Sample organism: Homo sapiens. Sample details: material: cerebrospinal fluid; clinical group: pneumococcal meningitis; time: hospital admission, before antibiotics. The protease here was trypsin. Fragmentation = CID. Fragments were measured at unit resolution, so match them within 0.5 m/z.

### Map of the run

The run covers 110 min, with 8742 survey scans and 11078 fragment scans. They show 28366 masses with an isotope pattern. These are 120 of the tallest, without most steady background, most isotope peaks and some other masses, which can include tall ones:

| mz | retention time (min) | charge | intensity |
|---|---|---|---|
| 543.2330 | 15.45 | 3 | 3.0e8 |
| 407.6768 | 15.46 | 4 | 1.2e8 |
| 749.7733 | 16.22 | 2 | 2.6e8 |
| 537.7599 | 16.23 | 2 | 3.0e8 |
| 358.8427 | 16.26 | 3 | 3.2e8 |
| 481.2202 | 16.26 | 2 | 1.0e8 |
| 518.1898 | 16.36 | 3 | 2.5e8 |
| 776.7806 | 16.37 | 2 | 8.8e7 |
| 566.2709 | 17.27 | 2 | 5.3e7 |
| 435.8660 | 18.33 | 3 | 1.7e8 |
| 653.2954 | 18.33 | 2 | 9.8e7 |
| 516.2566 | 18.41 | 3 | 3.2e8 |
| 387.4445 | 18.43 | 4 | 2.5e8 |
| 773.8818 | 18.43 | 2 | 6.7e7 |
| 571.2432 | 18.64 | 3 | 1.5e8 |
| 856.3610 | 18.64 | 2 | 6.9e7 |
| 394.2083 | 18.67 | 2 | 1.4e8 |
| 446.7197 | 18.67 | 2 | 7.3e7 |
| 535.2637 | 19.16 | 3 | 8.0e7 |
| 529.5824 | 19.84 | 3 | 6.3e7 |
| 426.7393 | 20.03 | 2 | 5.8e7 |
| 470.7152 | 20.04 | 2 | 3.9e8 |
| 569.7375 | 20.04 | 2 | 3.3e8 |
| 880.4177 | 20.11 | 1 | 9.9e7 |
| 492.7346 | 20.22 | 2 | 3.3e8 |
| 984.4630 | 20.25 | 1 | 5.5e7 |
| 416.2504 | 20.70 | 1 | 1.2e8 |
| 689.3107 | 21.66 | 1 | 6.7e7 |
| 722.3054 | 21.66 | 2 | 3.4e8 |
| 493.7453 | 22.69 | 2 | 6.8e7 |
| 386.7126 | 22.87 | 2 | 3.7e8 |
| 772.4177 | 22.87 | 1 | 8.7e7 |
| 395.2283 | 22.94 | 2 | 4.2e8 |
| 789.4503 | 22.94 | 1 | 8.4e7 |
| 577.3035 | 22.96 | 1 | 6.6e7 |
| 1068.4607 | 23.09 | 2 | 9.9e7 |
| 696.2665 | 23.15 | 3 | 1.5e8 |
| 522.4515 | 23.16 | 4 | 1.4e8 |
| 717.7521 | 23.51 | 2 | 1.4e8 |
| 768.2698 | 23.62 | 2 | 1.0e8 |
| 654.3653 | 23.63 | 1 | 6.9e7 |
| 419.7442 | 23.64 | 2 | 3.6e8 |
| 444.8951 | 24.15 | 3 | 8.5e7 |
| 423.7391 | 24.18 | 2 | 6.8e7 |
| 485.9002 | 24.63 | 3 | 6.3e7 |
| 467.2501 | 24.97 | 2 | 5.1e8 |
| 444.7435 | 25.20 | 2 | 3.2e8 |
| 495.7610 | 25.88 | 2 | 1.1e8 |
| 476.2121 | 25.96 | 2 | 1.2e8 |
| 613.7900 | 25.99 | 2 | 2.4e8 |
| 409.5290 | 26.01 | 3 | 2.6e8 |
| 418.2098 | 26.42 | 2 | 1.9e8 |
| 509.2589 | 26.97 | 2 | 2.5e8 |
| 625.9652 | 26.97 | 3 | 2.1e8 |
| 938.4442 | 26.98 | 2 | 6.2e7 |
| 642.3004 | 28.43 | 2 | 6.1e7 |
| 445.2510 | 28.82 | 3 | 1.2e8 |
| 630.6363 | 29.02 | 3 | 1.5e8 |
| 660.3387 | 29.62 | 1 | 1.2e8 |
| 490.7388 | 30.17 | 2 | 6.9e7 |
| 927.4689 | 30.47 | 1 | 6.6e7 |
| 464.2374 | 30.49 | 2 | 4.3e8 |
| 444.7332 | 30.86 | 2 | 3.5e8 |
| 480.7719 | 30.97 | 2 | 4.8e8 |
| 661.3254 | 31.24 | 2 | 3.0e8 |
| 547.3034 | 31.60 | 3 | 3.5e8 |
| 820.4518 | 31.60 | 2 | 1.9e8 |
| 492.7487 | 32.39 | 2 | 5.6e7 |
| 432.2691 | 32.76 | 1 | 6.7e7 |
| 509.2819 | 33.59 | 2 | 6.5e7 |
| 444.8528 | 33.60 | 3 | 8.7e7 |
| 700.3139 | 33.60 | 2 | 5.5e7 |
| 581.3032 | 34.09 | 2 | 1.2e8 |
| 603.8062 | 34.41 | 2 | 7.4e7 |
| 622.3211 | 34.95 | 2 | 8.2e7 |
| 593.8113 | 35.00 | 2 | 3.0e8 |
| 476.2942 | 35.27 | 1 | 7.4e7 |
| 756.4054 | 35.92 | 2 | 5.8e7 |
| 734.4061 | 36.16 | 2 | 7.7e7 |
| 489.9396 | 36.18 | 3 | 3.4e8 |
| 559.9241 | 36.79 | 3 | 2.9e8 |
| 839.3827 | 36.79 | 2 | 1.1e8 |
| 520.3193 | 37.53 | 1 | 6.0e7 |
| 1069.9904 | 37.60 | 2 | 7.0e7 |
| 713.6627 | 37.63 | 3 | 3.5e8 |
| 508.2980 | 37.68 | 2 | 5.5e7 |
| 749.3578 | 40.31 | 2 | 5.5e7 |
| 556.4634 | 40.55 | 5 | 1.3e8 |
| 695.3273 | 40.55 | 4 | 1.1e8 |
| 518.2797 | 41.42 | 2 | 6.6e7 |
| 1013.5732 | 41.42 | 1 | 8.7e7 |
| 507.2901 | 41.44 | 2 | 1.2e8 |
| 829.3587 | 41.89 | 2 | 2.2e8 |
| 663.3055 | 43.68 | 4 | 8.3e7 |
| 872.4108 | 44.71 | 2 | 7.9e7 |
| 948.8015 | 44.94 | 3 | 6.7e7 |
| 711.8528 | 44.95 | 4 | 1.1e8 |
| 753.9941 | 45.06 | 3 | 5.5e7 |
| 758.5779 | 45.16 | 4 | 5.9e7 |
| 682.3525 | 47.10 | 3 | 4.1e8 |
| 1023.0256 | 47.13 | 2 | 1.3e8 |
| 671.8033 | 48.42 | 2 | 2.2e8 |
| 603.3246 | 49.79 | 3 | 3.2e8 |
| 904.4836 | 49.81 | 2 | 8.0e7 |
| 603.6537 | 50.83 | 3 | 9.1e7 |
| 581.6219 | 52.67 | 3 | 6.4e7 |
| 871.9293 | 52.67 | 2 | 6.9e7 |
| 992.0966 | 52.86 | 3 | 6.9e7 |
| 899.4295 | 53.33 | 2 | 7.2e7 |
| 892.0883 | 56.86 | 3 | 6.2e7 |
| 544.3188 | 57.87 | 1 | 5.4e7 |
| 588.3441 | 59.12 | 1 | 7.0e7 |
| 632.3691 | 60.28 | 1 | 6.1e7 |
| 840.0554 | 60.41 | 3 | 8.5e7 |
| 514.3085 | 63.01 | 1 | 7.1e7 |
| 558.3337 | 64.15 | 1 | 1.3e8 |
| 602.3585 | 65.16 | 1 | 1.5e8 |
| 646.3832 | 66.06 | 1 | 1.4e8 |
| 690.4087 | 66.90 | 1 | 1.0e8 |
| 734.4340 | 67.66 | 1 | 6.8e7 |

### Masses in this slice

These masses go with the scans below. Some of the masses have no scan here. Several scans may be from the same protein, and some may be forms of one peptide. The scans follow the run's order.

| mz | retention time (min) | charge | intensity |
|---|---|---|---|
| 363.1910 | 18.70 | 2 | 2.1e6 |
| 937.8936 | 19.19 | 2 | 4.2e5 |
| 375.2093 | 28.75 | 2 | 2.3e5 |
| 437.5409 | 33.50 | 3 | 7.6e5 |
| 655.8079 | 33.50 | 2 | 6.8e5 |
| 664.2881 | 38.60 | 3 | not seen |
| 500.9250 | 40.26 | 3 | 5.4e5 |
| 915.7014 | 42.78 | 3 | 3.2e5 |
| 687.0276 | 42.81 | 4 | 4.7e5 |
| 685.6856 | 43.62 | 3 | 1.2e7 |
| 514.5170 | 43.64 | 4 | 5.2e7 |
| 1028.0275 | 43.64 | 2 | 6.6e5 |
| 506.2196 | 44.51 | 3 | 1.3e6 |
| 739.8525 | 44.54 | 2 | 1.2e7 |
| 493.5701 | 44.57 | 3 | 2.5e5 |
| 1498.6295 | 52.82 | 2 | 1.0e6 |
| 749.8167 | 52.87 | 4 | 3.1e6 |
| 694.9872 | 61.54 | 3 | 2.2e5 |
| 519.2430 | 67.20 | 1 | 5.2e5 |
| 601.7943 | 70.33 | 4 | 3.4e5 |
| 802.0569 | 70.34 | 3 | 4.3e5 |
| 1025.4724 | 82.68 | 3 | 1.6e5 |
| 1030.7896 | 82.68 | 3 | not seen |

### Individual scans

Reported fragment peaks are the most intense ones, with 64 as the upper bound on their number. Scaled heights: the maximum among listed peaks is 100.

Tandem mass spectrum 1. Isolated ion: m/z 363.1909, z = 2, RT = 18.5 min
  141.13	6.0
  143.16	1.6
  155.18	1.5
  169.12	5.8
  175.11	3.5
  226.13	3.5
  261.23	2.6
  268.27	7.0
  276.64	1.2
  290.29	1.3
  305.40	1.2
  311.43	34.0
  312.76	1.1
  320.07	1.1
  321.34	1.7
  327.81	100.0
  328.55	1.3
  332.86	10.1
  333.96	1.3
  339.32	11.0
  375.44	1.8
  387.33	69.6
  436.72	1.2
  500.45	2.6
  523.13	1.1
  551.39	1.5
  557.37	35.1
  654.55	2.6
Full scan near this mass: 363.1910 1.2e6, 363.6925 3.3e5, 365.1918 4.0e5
What it could be:
1) LPGAPDR - 60%
2) anything else - 40%
Protein: Ras-related protein Rab-34, isoform NARR (RAB34, P0DI83), if the peptide is right
Assigned peaks:
ion	m/z
y1+	175.11
y2+	290.29
y3+	387.33
b3+	268.27
b4+	339.32
b6+	551.39

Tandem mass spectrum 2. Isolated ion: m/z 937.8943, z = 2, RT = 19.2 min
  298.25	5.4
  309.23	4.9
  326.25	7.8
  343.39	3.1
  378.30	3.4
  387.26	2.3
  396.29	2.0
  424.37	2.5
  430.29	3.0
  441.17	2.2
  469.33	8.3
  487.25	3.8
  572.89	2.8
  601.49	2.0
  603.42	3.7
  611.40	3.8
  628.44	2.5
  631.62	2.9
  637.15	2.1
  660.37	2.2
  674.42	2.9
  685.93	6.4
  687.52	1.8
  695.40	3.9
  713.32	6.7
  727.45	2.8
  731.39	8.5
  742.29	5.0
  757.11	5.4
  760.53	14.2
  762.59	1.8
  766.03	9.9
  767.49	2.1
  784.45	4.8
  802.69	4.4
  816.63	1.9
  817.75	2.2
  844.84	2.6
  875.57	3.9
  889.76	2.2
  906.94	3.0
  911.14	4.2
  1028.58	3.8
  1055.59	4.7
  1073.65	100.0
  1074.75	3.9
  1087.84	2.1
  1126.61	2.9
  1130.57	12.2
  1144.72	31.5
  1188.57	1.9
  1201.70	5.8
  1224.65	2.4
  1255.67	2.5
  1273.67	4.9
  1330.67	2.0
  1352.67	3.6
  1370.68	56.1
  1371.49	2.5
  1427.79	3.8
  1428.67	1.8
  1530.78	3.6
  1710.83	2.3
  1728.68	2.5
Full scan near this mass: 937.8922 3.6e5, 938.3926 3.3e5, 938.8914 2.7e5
What it could be:
1) [Carbamidomethyl]-EGTC[Carbamidomethyl]PEAPTDEC[Carbamidomethyl]KPVK - 80%
2) E[Carbamidomethyl]GTC[Carbamidomethyl]PEAPTDEC[Carbamidomethyl]KPVK - 10%
Positional isomers that this scan does not fully resolve.
Protein: Serotransferrin (TF, P02787)
Assigned peaks (first sequence):
ion	m/z
y3+	343.39
y5+	631.62
y6+	760.53
y7+	875.57
y9+	1073.65
y10+	1144.72
y10++	572.89
y11+	1273.67
y12+	1370.68
y12++	685.93
y13+	1530.78
y13++	766.03
b6+	731.39
y3-NH3+	326.25
y9-H2O+	1055.59
y10-H2O+	1126.61
y11-H2O+	1255.67
y12-H2O+	1352.67
b4-H2O+	487.25
b6-H2O+	713.32
b7-H2O+	784.45
b15-H2O+	1710.83
y9+ iso1	1074.75
y12+ iso1	1371.49

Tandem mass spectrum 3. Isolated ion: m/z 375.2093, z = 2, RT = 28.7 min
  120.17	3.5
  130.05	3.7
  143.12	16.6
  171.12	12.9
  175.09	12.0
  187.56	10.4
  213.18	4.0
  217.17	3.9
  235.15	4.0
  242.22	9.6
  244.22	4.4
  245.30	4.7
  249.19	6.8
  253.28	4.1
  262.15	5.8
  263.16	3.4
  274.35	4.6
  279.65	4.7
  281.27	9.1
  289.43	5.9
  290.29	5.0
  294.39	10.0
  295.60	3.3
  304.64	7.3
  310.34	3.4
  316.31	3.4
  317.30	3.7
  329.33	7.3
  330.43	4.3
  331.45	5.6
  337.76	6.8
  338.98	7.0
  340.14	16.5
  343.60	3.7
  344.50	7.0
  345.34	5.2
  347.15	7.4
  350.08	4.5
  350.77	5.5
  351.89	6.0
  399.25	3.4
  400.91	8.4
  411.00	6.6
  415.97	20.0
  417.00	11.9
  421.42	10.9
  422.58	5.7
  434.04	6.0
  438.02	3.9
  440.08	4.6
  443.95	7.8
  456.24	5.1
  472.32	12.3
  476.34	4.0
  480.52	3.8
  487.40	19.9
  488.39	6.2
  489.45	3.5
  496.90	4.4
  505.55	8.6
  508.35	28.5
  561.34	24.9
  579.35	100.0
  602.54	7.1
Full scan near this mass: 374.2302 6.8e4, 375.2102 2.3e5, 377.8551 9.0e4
What it could be:
1) GIASFVR - 99%
Protein: Neutrophil elastase (ELANE, P08246)
Assigned peaks:
ion	m/z
y1+	175.09
y2+	274.35
y3+	421.42
y4+	508.35
y5+	579.35
b2+	171.12
b3+	242.22
b4+	329.33
b5+	476.34
y5-H2O+	561.34
a2+	143.12
imm(F)	120.17

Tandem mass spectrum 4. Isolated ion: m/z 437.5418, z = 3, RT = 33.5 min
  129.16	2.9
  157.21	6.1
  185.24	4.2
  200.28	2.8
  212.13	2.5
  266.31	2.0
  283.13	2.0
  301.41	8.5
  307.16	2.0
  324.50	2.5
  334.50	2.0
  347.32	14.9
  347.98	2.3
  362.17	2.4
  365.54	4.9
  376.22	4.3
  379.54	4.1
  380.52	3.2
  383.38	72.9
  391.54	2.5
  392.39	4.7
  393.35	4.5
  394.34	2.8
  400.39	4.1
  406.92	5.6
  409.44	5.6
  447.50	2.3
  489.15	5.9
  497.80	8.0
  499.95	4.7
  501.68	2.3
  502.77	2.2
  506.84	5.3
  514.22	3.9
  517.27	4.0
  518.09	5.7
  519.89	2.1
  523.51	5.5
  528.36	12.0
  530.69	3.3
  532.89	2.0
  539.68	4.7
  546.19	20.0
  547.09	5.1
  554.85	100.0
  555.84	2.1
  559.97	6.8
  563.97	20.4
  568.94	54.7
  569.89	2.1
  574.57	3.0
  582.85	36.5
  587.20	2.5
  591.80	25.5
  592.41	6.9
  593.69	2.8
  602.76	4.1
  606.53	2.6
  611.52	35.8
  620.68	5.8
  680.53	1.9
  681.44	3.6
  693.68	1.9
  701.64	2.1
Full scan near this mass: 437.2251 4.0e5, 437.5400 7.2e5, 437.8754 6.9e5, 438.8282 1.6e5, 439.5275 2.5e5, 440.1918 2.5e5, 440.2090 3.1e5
What it could be:
1) ALNSIIDVYHK, carrying a calcium ion in place of two protons (+37.947 Da) at an undetermined site - 90%
Protein: Protein S100-A8 (S100A8, P05109)
Assigned peaks:
ion	m/z
y4+	546.19
y9++	563.97
b2+	185.24
b7++	383.38
b10++	582.85
y4-H2O+	528.36
y8-H2O++	497.80
y9-H2O++	554.85
y10-H2O++	611.52
y4+ iso1	547.09

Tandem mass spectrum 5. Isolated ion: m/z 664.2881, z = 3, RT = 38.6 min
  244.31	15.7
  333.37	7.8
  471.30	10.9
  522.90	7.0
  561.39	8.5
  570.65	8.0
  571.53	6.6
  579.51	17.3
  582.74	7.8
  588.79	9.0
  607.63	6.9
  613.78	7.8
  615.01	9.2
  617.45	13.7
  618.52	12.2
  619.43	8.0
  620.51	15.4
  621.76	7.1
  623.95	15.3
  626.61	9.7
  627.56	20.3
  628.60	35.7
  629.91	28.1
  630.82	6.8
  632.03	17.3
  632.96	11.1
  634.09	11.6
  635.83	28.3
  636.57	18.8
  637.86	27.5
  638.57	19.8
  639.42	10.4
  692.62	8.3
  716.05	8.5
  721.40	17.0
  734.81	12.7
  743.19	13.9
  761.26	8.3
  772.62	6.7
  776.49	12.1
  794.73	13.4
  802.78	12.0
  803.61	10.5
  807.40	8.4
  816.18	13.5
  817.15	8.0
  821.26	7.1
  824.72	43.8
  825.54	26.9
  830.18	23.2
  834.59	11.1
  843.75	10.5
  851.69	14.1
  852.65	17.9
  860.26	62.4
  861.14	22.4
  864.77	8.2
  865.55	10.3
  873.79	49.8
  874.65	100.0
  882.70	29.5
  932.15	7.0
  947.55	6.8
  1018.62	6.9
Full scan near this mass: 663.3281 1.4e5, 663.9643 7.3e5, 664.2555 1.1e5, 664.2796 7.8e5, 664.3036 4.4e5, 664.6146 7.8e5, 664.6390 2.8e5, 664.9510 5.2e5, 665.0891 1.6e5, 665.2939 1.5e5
What it could be:
1) NLNEKDYELLC[Carbamidomethyl]LDGTR and a potassium ion in place of a proton (+37.956 Da), position not fixed by the fragments - 90%
Protein: Serotransferrin (TF, P02787)
Assigned peaks:
ion	m/z
y3+	333.37
y5+	561.39
y6+	721.40
y7+	834.59
y8+	947.55
y10++	620.51
y12++	761.26
y14++	882.70
y14+++	588.79
b4+	471.30
b8++	522.90
b9++	579.51
b10++	635.83
b11++	716.05
b12++	772.62
b13++	830.18

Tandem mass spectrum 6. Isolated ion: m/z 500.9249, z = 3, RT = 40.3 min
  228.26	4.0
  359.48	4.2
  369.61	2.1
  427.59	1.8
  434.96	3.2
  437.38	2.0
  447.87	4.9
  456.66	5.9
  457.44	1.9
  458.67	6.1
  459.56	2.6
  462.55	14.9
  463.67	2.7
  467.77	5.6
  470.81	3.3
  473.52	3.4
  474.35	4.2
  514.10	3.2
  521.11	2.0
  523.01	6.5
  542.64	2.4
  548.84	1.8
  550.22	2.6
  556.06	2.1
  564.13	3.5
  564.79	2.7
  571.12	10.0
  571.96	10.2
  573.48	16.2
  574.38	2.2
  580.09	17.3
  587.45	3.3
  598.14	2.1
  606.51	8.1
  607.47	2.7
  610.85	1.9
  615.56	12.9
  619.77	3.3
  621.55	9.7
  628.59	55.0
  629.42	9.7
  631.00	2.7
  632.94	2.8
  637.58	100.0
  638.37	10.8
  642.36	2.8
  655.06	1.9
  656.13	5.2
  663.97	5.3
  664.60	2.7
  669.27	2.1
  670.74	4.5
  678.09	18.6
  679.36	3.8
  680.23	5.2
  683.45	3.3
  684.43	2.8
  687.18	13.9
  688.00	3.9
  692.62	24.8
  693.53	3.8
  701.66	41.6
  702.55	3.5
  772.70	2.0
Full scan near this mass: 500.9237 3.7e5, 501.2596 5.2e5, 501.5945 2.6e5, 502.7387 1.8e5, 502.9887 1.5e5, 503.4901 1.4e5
What it could be: unknown

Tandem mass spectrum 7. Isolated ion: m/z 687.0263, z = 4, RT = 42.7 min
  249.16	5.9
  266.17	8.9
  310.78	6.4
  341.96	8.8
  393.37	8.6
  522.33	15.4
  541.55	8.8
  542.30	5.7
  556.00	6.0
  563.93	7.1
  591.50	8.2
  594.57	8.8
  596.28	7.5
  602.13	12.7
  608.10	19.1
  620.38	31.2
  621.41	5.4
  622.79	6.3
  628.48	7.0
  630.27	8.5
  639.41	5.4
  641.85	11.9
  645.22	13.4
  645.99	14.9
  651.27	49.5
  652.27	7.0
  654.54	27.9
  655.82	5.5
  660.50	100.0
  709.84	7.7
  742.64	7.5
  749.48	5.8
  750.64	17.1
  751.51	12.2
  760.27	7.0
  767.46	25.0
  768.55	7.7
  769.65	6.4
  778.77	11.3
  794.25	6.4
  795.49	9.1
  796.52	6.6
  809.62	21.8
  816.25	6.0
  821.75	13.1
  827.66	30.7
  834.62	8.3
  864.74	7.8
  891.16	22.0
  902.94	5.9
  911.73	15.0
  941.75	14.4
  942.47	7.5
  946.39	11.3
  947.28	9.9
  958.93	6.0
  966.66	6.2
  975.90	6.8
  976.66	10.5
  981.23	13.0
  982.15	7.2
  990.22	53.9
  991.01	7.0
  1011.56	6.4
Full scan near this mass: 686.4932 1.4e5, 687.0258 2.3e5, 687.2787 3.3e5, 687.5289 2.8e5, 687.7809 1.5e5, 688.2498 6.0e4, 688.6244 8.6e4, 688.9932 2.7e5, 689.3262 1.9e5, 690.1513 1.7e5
What it could be:
1) HQPQEFPTYVEPTNDEIC[Carbamidomethyl]EAFR with a calcium ion in place of two protons (+37.947 Da) (unlocalised) - 90%
Protein: Vitamin D-binding protein (GC, P02774)
Assigned peaks:
ion	m/z
y3+	393.37
y4+	522.33
y5++	341.96
y6+	795.49
y9++	596.28
y13++	809.62
y14++	891.16
y15++	941.75
y16++	990.22
b2+	266.17
b5+	620.38
b5++	310.78
b6+	767.46
b16++	975.90
b2-NH3+	249.16
b6-H2O+	749.48
b5+ iso1	621.41
b6+ iso1	768.55

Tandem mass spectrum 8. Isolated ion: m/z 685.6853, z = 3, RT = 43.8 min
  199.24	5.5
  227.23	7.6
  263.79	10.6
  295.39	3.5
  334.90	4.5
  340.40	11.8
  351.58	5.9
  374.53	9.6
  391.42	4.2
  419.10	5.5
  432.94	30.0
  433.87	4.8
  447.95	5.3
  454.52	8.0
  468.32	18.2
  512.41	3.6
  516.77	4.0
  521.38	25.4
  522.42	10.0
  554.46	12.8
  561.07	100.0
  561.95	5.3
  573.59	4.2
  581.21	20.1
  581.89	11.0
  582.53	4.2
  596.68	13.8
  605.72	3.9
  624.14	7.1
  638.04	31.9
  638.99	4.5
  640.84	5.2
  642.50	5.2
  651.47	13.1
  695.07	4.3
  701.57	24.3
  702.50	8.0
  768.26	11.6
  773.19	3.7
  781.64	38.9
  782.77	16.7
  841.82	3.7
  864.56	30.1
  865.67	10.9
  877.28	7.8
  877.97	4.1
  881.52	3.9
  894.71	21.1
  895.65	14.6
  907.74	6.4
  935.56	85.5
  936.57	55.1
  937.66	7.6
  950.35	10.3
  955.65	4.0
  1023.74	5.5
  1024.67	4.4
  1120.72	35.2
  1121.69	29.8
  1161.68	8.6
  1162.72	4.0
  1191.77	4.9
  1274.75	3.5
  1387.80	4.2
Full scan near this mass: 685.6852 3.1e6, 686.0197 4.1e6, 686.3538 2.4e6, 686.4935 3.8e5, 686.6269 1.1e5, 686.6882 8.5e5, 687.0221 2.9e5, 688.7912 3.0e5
What it could be:
1) RHPYFYAPELLFFAKR - 99%
Protein: Albumin (ALB, P02768)
Assigned peaks:
ion	m/z
y4+	521.38
y5++	334.90
y6+	781.64
y7+	894.71
y7++	447.95
y8+	1023.74
y9+	1120.72
y9++	561.07
y10+	1191.77
y10++	596.68
y14++	881.52
y15++	950.35
b4+	554.46
b5+	701.57
b6+	864.56
b6++	432.94
b7+	935.56
b7++	468.32
b9+	1161.68
b9++	581.21
b10+	1274.75
b10++	638.04
b11+	1387.80
b12++	768.26
b13++	841.82
b14++	877.28
y5-NH3+	651.47
y9+++ or y3+	374.53
y4+ iso1	522.42
b5+ iso1	702.50
y6+ iso1	782.77
b6+ iso1	865.67
y7+ iso1	895.65
b7+ iso1	936.57
y8+ iso1	1024.67
y9+ iso1	1121.69
b9+ iso1	1162.72

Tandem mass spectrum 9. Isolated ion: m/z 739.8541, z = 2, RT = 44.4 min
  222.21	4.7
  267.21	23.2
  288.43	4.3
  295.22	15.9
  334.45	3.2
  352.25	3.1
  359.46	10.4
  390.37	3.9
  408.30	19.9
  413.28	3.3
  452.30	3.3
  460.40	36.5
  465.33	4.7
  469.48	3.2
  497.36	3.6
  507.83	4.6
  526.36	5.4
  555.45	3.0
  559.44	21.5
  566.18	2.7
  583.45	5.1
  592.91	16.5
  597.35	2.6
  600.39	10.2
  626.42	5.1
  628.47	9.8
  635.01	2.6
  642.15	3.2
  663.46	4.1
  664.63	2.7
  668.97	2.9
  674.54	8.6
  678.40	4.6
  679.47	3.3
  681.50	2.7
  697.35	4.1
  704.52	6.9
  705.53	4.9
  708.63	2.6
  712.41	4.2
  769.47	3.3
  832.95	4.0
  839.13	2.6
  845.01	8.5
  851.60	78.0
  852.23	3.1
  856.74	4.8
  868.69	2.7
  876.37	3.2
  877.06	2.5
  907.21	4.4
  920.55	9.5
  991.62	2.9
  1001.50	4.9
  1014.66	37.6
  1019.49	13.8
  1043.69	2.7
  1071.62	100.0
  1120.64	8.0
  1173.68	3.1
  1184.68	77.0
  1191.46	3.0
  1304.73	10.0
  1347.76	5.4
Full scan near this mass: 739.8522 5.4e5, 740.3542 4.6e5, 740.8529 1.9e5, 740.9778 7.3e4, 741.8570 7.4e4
What it could be:
1) MYLGYEYVTAIR - 99%
Protein: Serotransferrin (TF, P02787)
Assigned peaks:
ion	m/z
y2+	288.43
y3+	359.46
y4+	460.40
y5+	559.44
y7+	851.60
y8+	1014.66
y8++	507.83
y9+	1071.62
y10+	1184.68
y10++	592.91
y11+	1347.76
y11++	674.54
b2+	295.22
b3+	408.30
b4+	465.33
b5+	628.47
b7+	920.55
b8+	1019.49
b9+	1120.64
b11+	1304.73
y6-H2O+	704.52
b3-H2O+	390.37
b8-H2O+	1001.50
b10-H2O+	1173.68
a2+	267.21
a5+	600.39
a8+	991.62

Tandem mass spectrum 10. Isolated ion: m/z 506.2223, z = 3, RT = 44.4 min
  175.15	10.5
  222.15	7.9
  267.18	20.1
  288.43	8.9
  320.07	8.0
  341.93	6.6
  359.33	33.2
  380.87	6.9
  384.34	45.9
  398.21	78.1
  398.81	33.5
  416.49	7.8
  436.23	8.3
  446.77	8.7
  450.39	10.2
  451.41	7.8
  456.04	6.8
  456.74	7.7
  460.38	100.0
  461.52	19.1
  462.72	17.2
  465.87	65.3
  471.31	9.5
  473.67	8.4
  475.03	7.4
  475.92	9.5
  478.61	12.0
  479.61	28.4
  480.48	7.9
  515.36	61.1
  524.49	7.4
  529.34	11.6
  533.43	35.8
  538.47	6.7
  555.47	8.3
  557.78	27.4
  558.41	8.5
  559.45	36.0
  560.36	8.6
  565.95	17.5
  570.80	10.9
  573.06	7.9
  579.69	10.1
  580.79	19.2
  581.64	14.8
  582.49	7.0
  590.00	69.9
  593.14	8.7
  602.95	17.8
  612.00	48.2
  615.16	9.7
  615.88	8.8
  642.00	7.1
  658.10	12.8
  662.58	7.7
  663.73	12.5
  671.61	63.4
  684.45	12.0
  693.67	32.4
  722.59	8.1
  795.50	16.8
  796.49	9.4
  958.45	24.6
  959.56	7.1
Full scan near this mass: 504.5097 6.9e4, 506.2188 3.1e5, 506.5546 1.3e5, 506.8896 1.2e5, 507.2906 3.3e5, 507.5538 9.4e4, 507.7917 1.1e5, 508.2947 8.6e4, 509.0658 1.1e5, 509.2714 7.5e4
Relative to scan 9, the neutral mass is about 37.95 Da heavier. Shared peaks include scan 9's y2+, y3+, y4+ and y5+. Shifted by that mass, divided by the ion's charge: that scan's b7+ to 958.45, y10++ to 612.00, y11++ to 693.67.
What it could be:
1) MYLGYEYVTAIR, carrying a potassium ion in place of a proton (+37.956 Da) at an undetermined site - 90%
Protein: Serotransferrin (TF, P02787)
Assigned peaks:
ion	m/z
y1+	175.15
y2+	288.43
y3+	359.33
y4+	460.38
y5+	559.45
y6+	722.59
y9++	555.47
y10++	612.00
y11++	693.67
b6+	795.50
b6++	398.21
b7+	958.45
b7++	479.61
b8++	529.34
b9++	579.69
b11++	671.61
y10-H2O++	602.95
y11-H2O++	684.45
b9-H2O++	570.80
a2+	267.18
y4+ iso1	461.52
y5+ iso1	560.36
b6+ iso1	796.49
b7+ iso1	959.56

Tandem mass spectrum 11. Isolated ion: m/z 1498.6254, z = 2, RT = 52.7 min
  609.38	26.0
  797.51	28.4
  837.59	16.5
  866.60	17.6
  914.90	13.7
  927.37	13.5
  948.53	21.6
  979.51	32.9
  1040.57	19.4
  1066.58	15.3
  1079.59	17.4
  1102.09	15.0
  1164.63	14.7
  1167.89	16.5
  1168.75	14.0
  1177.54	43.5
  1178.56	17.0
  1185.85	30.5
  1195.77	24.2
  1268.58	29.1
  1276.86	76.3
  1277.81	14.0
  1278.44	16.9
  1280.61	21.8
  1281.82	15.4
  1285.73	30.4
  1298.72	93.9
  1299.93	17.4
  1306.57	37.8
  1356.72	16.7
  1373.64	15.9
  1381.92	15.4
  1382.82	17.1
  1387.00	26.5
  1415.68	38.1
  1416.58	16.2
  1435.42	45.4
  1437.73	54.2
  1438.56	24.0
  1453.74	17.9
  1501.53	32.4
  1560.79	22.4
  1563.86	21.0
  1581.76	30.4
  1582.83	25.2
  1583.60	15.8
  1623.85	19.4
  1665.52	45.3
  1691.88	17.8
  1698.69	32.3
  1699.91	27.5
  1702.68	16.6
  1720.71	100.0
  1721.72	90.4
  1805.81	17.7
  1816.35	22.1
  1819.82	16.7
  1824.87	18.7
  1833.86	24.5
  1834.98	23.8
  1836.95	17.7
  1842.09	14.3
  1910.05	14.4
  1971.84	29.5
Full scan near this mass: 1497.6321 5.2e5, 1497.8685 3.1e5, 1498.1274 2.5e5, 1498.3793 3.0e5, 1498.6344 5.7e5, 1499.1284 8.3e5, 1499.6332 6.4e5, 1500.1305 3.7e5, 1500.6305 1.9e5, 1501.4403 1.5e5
What it could be:
1) SHC[Carbamidomethyl]IAEVENDEMPADLPSLAADFVESK, carrying a sodium ion in place of a proton (+21.982 Da) at an undetermined site - 90%
Protein: Albumin (ALB, P02768)
Assigned peaks:
ion	m/z
y5+	609.38
y8+	866.60
y9+	979.51
y10+	1066.58
y12+	1276.86
y17+	1819.82
y25++	1387.00
b7+	797.51
b8+	948.53
b10+	1177.54
b11+	1306.57
b12+	1437.73
b15+	1720.71
b16+	1833.86
b15-H2O+	1702.68
a16+	1805.81
b10+ iso1	1178.56
y12+ iso1	1277.81
b12+ iso1	1438.56
b15+ iso1	1721.72
b16+ iso1	1834.98

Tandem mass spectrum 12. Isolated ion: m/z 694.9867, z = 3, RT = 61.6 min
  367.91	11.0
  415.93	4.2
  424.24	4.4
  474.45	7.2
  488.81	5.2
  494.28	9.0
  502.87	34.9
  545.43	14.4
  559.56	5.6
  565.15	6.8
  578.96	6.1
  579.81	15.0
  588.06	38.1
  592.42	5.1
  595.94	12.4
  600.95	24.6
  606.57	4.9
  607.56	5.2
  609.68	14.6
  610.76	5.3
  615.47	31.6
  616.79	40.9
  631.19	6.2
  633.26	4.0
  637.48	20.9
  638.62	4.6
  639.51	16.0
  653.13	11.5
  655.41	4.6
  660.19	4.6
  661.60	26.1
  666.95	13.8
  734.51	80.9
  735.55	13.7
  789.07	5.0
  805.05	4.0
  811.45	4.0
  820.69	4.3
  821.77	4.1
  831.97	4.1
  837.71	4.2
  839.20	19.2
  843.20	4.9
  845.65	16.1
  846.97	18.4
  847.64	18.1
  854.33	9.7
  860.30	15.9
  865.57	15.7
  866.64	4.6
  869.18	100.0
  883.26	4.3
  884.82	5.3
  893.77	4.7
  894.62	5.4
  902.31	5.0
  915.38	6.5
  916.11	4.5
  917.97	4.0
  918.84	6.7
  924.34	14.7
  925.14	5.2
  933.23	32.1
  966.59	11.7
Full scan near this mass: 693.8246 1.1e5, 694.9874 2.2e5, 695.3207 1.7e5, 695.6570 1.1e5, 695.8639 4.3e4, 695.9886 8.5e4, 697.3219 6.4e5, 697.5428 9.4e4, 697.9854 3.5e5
What it could be: unidentified

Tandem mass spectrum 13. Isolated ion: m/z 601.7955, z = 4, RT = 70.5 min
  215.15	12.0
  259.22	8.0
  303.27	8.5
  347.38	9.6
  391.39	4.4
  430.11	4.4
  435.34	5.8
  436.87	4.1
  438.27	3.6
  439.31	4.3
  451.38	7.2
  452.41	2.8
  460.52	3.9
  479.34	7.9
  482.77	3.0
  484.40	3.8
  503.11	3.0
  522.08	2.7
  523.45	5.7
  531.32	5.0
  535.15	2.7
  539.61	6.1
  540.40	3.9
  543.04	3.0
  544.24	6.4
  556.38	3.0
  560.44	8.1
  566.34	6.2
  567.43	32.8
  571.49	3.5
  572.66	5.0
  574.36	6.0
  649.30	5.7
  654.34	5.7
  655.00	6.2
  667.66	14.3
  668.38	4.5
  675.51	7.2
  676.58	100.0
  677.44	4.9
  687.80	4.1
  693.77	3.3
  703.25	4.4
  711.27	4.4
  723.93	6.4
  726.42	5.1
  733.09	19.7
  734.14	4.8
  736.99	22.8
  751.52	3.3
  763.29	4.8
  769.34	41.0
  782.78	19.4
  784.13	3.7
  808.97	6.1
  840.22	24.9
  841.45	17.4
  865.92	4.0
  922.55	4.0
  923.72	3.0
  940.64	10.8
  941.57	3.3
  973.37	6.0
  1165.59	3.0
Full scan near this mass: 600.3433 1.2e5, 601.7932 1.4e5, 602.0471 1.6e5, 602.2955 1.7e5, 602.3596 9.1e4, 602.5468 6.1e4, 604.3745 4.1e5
What it could be:
1) VPTADLEDVLPLAEDITNILSK plus a calcium ion in place of two protons (+37.947 Da), site not determined - 90%
Protein: Vitamin D-binding protein (GC, P02774)
Assigned peaks:
ion	m/z
y3+	347.38
y4+	460.52
y5+	574.36
y6+	675.51
y12++	676.58
y13++	733.09
y14++	782.78
y15++	840.22
b5+	484.40
b7+	726.42
b9+	940.64
b15++	808.97
b9-H2O+	922.55
y12-H2O++ or b13++	667.66
b9-H2O+ iso1	923.72

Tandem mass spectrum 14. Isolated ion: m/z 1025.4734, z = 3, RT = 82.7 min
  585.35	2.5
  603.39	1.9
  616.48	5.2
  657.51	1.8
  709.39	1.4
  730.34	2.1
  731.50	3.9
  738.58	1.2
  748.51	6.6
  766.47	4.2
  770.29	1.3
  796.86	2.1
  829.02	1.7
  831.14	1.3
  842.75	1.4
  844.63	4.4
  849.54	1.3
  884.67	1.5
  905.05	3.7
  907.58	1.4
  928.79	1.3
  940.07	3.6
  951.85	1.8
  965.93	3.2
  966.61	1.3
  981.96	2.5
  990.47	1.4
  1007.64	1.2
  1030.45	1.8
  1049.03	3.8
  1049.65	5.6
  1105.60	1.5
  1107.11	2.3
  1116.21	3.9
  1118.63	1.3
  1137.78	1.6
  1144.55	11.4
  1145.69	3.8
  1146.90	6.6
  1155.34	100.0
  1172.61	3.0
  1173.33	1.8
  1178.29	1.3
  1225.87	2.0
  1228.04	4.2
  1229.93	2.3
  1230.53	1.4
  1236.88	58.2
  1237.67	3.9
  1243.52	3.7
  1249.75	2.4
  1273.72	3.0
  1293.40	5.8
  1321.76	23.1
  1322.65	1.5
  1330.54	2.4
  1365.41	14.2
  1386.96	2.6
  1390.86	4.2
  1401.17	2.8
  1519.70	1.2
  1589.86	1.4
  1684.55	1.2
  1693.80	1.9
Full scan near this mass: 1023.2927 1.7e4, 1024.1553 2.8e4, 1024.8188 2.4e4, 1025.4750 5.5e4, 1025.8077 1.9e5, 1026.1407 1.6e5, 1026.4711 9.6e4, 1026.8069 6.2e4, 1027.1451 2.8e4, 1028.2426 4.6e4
What it could be: unidentified

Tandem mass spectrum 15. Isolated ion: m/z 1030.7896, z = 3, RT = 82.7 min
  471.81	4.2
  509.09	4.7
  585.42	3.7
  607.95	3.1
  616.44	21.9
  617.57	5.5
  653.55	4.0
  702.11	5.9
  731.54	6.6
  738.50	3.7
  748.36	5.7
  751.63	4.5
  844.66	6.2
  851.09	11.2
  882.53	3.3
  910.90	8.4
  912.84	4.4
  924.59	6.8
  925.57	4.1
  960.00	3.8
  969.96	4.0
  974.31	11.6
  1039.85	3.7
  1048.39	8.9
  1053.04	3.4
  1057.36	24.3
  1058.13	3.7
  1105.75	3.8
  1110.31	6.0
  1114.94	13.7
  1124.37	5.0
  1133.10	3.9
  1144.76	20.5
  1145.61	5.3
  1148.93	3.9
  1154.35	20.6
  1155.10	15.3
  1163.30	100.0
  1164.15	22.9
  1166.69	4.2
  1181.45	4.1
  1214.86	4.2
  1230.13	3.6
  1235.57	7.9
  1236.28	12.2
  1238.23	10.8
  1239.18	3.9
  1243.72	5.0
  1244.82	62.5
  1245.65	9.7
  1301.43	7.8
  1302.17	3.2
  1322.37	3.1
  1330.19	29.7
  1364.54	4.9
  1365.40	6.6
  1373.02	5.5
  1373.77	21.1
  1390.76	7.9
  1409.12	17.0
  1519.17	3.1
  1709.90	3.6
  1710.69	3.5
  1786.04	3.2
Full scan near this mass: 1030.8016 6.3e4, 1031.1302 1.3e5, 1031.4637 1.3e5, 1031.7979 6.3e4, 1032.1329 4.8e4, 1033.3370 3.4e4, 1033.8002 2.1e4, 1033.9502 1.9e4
What it could be:
1) GGC[Carbamidomethyl]ASGLYPDAFAPVAQFVNWIDSIIQR plus a calcium ion in place of two protons (+37.947 Da), site not determined - 90%
Protein: Neutrophil elastase (ELANE, P08246)
Assigned peaks:
ion	m/z
y5+	616.44
y6+	731.54
y7+	844.66
y9+	1144.76
y10+	1243.72
y11+	1390.76
y15+	1786.04
y19++	1114.94
y20++	1163.30
y21++	1244.82
y22++	1301.43
y25++	1409.12
b14++	702.11
b15++	751.63
b17++	851.09
b18++	924.59
b19++	974.31
b23++	1238.23
y20-H2O++	1154.35
b7-H2O+	585.42
b8-H2O+	748.36
y5+ iso1	617.57
y9+ iso1	1145.61

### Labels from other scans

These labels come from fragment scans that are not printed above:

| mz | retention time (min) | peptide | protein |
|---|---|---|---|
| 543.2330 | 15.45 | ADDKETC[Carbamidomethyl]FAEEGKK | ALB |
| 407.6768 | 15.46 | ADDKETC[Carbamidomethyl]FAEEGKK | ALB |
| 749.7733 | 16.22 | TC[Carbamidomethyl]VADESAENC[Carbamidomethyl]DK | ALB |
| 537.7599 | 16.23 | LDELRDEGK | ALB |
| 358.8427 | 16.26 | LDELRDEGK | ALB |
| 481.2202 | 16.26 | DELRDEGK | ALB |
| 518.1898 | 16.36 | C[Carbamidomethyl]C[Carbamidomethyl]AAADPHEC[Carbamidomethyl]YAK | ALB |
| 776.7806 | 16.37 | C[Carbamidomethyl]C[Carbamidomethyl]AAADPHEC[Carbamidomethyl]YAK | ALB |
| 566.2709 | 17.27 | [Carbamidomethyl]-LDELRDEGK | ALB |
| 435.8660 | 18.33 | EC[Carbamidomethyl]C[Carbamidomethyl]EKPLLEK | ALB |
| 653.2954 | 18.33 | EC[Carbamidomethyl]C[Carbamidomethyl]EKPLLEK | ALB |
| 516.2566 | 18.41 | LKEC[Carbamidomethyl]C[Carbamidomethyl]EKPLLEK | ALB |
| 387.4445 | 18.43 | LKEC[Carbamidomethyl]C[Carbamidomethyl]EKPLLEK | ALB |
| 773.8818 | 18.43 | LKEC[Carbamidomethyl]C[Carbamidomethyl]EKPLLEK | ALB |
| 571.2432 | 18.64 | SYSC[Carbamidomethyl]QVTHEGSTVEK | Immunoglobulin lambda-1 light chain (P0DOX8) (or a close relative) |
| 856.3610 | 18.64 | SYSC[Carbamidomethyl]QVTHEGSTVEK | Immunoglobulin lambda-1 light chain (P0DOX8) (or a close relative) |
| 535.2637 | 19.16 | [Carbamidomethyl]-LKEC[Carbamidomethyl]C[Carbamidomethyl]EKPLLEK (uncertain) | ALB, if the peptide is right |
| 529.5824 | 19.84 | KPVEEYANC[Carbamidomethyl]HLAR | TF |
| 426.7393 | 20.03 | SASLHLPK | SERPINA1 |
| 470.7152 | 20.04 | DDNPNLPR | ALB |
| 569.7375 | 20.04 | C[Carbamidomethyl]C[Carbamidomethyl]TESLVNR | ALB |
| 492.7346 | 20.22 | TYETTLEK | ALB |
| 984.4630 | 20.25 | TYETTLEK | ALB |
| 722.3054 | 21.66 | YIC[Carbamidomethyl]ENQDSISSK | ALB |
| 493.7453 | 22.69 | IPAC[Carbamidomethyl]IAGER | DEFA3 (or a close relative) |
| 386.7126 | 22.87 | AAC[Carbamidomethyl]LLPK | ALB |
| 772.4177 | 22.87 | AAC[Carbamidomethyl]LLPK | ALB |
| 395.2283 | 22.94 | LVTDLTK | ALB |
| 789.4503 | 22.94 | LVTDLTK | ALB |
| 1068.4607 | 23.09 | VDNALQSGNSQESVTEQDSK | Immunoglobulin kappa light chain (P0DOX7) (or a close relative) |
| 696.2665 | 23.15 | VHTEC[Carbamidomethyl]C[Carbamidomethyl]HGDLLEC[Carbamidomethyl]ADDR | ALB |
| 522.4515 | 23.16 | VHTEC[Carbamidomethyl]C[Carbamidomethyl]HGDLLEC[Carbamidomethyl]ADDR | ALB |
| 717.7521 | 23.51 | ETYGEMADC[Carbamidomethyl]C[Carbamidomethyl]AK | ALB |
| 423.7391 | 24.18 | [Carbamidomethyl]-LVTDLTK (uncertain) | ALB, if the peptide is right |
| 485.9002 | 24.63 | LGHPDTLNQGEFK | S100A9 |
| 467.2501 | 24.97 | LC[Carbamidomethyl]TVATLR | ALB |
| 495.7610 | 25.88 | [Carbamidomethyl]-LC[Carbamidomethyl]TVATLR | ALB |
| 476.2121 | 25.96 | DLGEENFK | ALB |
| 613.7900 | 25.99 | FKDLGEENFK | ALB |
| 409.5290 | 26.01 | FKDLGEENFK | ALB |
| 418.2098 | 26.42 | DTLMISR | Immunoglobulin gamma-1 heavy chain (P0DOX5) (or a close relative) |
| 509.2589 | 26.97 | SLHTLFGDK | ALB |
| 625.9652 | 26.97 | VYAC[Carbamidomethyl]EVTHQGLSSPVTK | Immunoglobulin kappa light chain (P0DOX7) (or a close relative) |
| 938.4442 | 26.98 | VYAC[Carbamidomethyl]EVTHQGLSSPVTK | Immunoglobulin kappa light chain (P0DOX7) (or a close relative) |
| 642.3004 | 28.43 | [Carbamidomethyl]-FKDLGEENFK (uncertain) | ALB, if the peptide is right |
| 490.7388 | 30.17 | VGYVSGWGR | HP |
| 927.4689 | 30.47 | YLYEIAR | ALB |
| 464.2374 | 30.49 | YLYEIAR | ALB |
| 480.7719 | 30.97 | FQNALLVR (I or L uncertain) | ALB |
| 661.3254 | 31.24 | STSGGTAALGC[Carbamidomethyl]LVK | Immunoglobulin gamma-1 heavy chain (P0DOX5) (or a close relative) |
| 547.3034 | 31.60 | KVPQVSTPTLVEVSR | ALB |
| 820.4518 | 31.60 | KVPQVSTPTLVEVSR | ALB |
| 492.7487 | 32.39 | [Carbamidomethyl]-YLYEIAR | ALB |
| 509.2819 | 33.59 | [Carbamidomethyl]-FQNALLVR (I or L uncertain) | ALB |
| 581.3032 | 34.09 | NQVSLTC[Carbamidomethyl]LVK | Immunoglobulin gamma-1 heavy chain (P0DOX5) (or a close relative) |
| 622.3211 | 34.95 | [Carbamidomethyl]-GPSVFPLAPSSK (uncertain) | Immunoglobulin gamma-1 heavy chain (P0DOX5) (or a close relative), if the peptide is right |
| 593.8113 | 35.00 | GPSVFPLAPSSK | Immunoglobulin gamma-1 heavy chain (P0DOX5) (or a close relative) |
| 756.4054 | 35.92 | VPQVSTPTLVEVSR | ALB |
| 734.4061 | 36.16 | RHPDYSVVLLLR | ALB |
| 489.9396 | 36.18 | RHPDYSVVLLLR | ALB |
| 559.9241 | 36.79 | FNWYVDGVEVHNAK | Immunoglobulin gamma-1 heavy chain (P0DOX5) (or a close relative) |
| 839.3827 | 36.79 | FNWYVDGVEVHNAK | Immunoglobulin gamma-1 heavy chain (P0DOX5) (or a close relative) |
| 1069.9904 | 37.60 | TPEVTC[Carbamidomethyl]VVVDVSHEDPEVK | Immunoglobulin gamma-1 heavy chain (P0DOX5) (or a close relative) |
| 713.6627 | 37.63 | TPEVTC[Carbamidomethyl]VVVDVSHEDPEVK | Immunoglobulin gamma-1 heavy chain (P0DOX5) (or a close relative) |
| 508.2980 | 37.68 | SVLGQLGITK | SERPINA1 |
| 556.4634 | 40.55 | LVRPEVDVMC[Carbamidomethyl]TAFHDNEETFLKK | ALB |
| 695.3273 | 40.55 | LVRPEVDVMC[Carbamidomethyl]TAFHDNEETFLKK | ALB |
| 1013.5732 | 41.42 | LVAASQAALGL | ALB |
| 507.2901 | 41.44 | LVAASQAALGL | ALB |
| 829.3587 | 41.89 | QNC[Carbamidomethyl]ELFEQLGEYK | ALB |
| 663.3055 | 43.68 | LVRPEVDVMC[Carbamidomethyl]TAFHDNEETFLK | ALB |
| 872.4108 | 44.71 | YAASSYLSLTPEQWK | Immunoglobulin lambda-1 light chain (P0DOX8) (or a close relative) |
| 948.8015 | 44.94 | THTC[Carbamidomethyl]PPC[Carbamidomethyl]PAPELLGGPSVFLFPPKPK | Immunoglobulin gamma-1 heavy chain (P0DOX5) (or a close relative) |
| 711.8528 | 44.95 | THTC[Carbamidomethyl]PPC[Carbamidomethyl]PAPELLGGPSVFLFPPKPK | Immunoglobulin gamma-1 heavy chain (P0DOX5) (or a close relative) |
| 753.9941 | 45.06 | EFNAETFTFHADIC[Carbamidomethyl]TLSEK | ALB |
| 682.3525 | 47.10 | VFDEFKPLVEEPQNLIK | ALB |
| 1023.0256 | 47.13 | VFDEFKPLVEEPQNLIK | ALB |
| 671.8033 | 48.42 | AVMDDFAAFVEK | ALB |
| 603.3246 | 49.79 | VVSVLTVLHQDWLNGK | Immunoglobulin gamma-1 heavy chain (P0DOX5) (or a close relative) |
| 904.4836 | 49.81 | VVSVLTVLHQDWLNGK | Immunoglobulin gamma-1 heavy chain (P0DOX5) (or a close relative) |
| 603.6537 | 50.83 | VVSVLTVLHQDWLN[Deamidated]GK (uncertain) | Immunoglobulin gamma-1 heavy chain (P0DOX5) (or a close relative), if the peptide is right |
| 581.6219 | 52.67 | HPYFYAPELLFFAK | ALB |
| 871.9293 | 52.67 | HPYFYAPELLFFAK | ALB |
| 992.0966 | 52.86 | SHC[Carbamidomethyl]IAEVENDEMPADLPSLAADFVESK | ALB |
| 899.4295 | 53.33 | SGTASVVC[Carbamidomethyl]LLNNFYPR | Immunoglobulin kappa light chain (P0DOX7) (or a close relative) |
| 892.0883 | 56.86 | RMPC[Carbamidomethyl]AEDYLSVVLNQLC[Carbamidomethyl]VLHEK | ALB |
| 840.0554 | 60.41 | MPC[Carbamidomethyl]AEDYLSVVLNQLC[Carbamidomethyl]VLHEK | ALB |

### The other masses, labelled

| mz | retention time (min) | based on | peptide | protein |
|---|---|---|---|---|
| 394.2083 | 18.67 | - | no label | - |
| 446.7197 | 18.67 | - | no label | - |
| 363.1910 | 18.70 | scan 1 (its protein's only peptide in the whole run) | LPGAPDR (uncertain) | RAB34, if the peptide is right (rests on one peptide) |
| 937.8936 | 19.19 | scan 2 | [Carbamidomethyl]-EGTC[Carbamidomethyl]PEAPTDEC[Carbamidomethyl]KPVK (site uncertain) | TF |
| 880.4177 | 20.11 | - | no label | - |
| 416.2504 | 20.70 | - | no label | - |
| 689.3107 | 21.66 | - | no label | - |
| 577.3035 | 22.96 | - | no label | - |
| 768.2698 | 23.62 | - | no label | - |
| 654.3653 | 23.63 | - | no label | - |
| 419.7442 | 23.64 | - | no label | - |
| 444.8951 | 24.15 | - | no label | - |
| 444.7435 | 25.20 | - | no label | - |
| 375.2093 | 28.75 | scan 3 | GIASFVR | ELANE |
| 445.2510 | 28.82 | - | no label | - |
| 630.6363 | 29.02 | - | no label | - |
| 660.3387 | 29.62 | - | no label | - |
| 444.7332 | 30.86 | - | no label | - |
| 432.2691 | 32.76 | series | likely an ethoxylated polymer, in a series 44.026 Da apart in neutral mass | - |
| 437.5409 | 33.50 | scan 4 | ALNSIIDVYHK, carrying a calcium ion in place of two protons (+37.947 Da) at an undetermined site | S100A8 |
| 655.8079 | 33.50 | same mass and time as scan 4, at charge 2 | ALNSIIDVYHK plus a calcium ion in place of two protons (+37.947 Da), site not determined | S100A8 |
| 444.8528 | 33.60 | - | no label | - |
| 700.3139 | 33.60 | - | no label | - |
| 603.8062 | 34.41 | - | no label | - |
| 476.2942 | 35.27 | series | likely an ethoxylated polymer, in a series 44.026 Da apart in neutral mass | - |
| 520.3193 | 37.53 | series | likely an ethoxylated polymer, in a series 44.026 Da apart in neutral mass | - |
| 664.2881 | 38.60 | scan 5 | NLNEKDYELLC[Carbamidomethyl]LDGTR, carrying a potassium ion in place of a proton (+37.956 Da) at an undetermined site | TF |
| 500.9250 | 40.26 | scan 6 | no label | - |
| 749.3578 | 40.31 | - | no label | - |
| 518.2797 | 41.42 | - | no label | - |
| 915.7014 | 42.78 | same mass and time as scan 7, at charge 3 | HQPQEFPTYVEPTNDEIC[Carbamidomethyl]EAFR, carrying a calcium ion in place of two protons (+37.947 Da) at an undetermined site | GC |
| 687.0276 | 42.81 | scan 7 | HQPQEFPTYVEPTNDEIC[Carbamidomethyl]EAFR, carrying a calcium ion in place of two protons (+37.947 Da) at an undetermined site | GC |
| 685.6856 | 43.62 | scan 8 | RHPYFYAPELLFFAKR | ALB |
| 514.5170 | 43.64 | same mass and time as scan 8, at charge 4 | RHPYFYAPELLFFAKR | ALB |
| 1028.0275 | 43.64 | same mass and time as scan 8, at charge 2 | RHPYFYAPELLFFAKR | ALB |
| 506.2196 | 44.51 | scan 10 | MYLGYEYVTAIR + a potassium ion in place of a proton (+37.956 Da) (site open) | TF |
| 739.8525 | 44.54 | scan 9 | MYLGYEYVTAIR | TF |
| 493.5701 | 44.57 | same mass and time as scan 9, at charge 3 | MYLGYEYVTAIR | TF |
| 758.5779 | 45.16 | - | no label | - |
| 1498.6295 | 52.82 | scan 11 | SHC[Carbamidomethyl]IAEVENDEMPADLPSLAADFVESK + a sodium ion in place of a proton (+21.982 Da) (site open) | ALB |
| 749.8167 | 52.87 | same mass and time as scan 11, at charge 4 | SHC[Carbamidomethyl]IAEVENDEMPADLPSLAADFVESK with a sodium ion in place of a proton (+21.982 Da); the site is not settled | ALB |
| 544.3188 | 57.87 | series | likely an ethoxylated polymer, in a series 44.026 Da apart in neutral mass | - |
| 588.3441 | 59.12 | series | likely an ethoxylated polymer, in a series 44.026 Da apart in neutral mass | - |
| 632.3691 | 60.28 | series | likely an ethoxylated polymer, in a series 44.026 Da apart in neutral mass | - |
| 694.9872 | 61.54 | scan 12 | no label | - |
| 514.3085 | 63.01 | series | likely an ethoxylated polymer, in a series 44.026 Da apart in neutral mass | - |
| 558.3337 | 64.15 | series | likely an ethoxylated polymer, in a series 44.026 Da apart in neutral mass | - |
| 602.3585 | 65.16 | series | likely an ethoxylated polymer, in a series 44.026 Da apart in neutral mass | - |
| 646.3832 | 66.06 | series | likely an ethoxylated polymer, in a series 44.026 Da apart in neutral mass | - |
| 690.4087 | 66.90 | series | likely an ethoxylated polymer, in a series 44.026 Da apart in neutral mass | - |
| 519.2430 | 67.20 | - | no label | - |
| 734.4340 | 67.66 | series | likely an ethoxylated polymer, in a series 44.026 Da apart in neutral mass | - |
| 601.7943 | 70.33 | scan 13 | VPTADLEDVLPLAEDITNILSK plus a calcium ion in place of two protons (+37.947 Da), site not determined | GC |
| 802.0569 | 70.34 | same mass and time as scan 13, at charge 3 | VPTADLEDVLPLAEDITNILSK, carrying a calcium ion in place of two protons (+37.947 Da) at an undetermined site | GC |
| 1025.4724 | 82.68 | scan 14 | no label | - |
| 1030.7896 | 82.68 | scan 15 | GGC[Carbamidomethyl]ASGLYPDAFAPVAQFVNWIDSIIQR with a calcium ion in place of two protons (+37.947 Da); the site is not settled | ELANE |

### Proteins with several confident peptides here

- Scans 2, 5, 9 and 10: 3 peptides of Serotransferrin (TF, P02787). These scans cover residues 332-343, 347-362 and 572-587 of its 698 residues.
- Scans 3 and 15: 2 peptides of Neutrophil elastase (ELANE, P08246). These scans cover residues 214-248 of its 267 residues.
- Scans 7 and 13: 2 peptides of Vitamin D-binding protein (GC, P02774). These scans cover residues 128-149 and 243-264 of its 474 residues.
- Scans 8 and 11: 2 peptides of Albumin (ALB, P02768). These scans cover residues 169-184 and 311-337 of its 609 residues.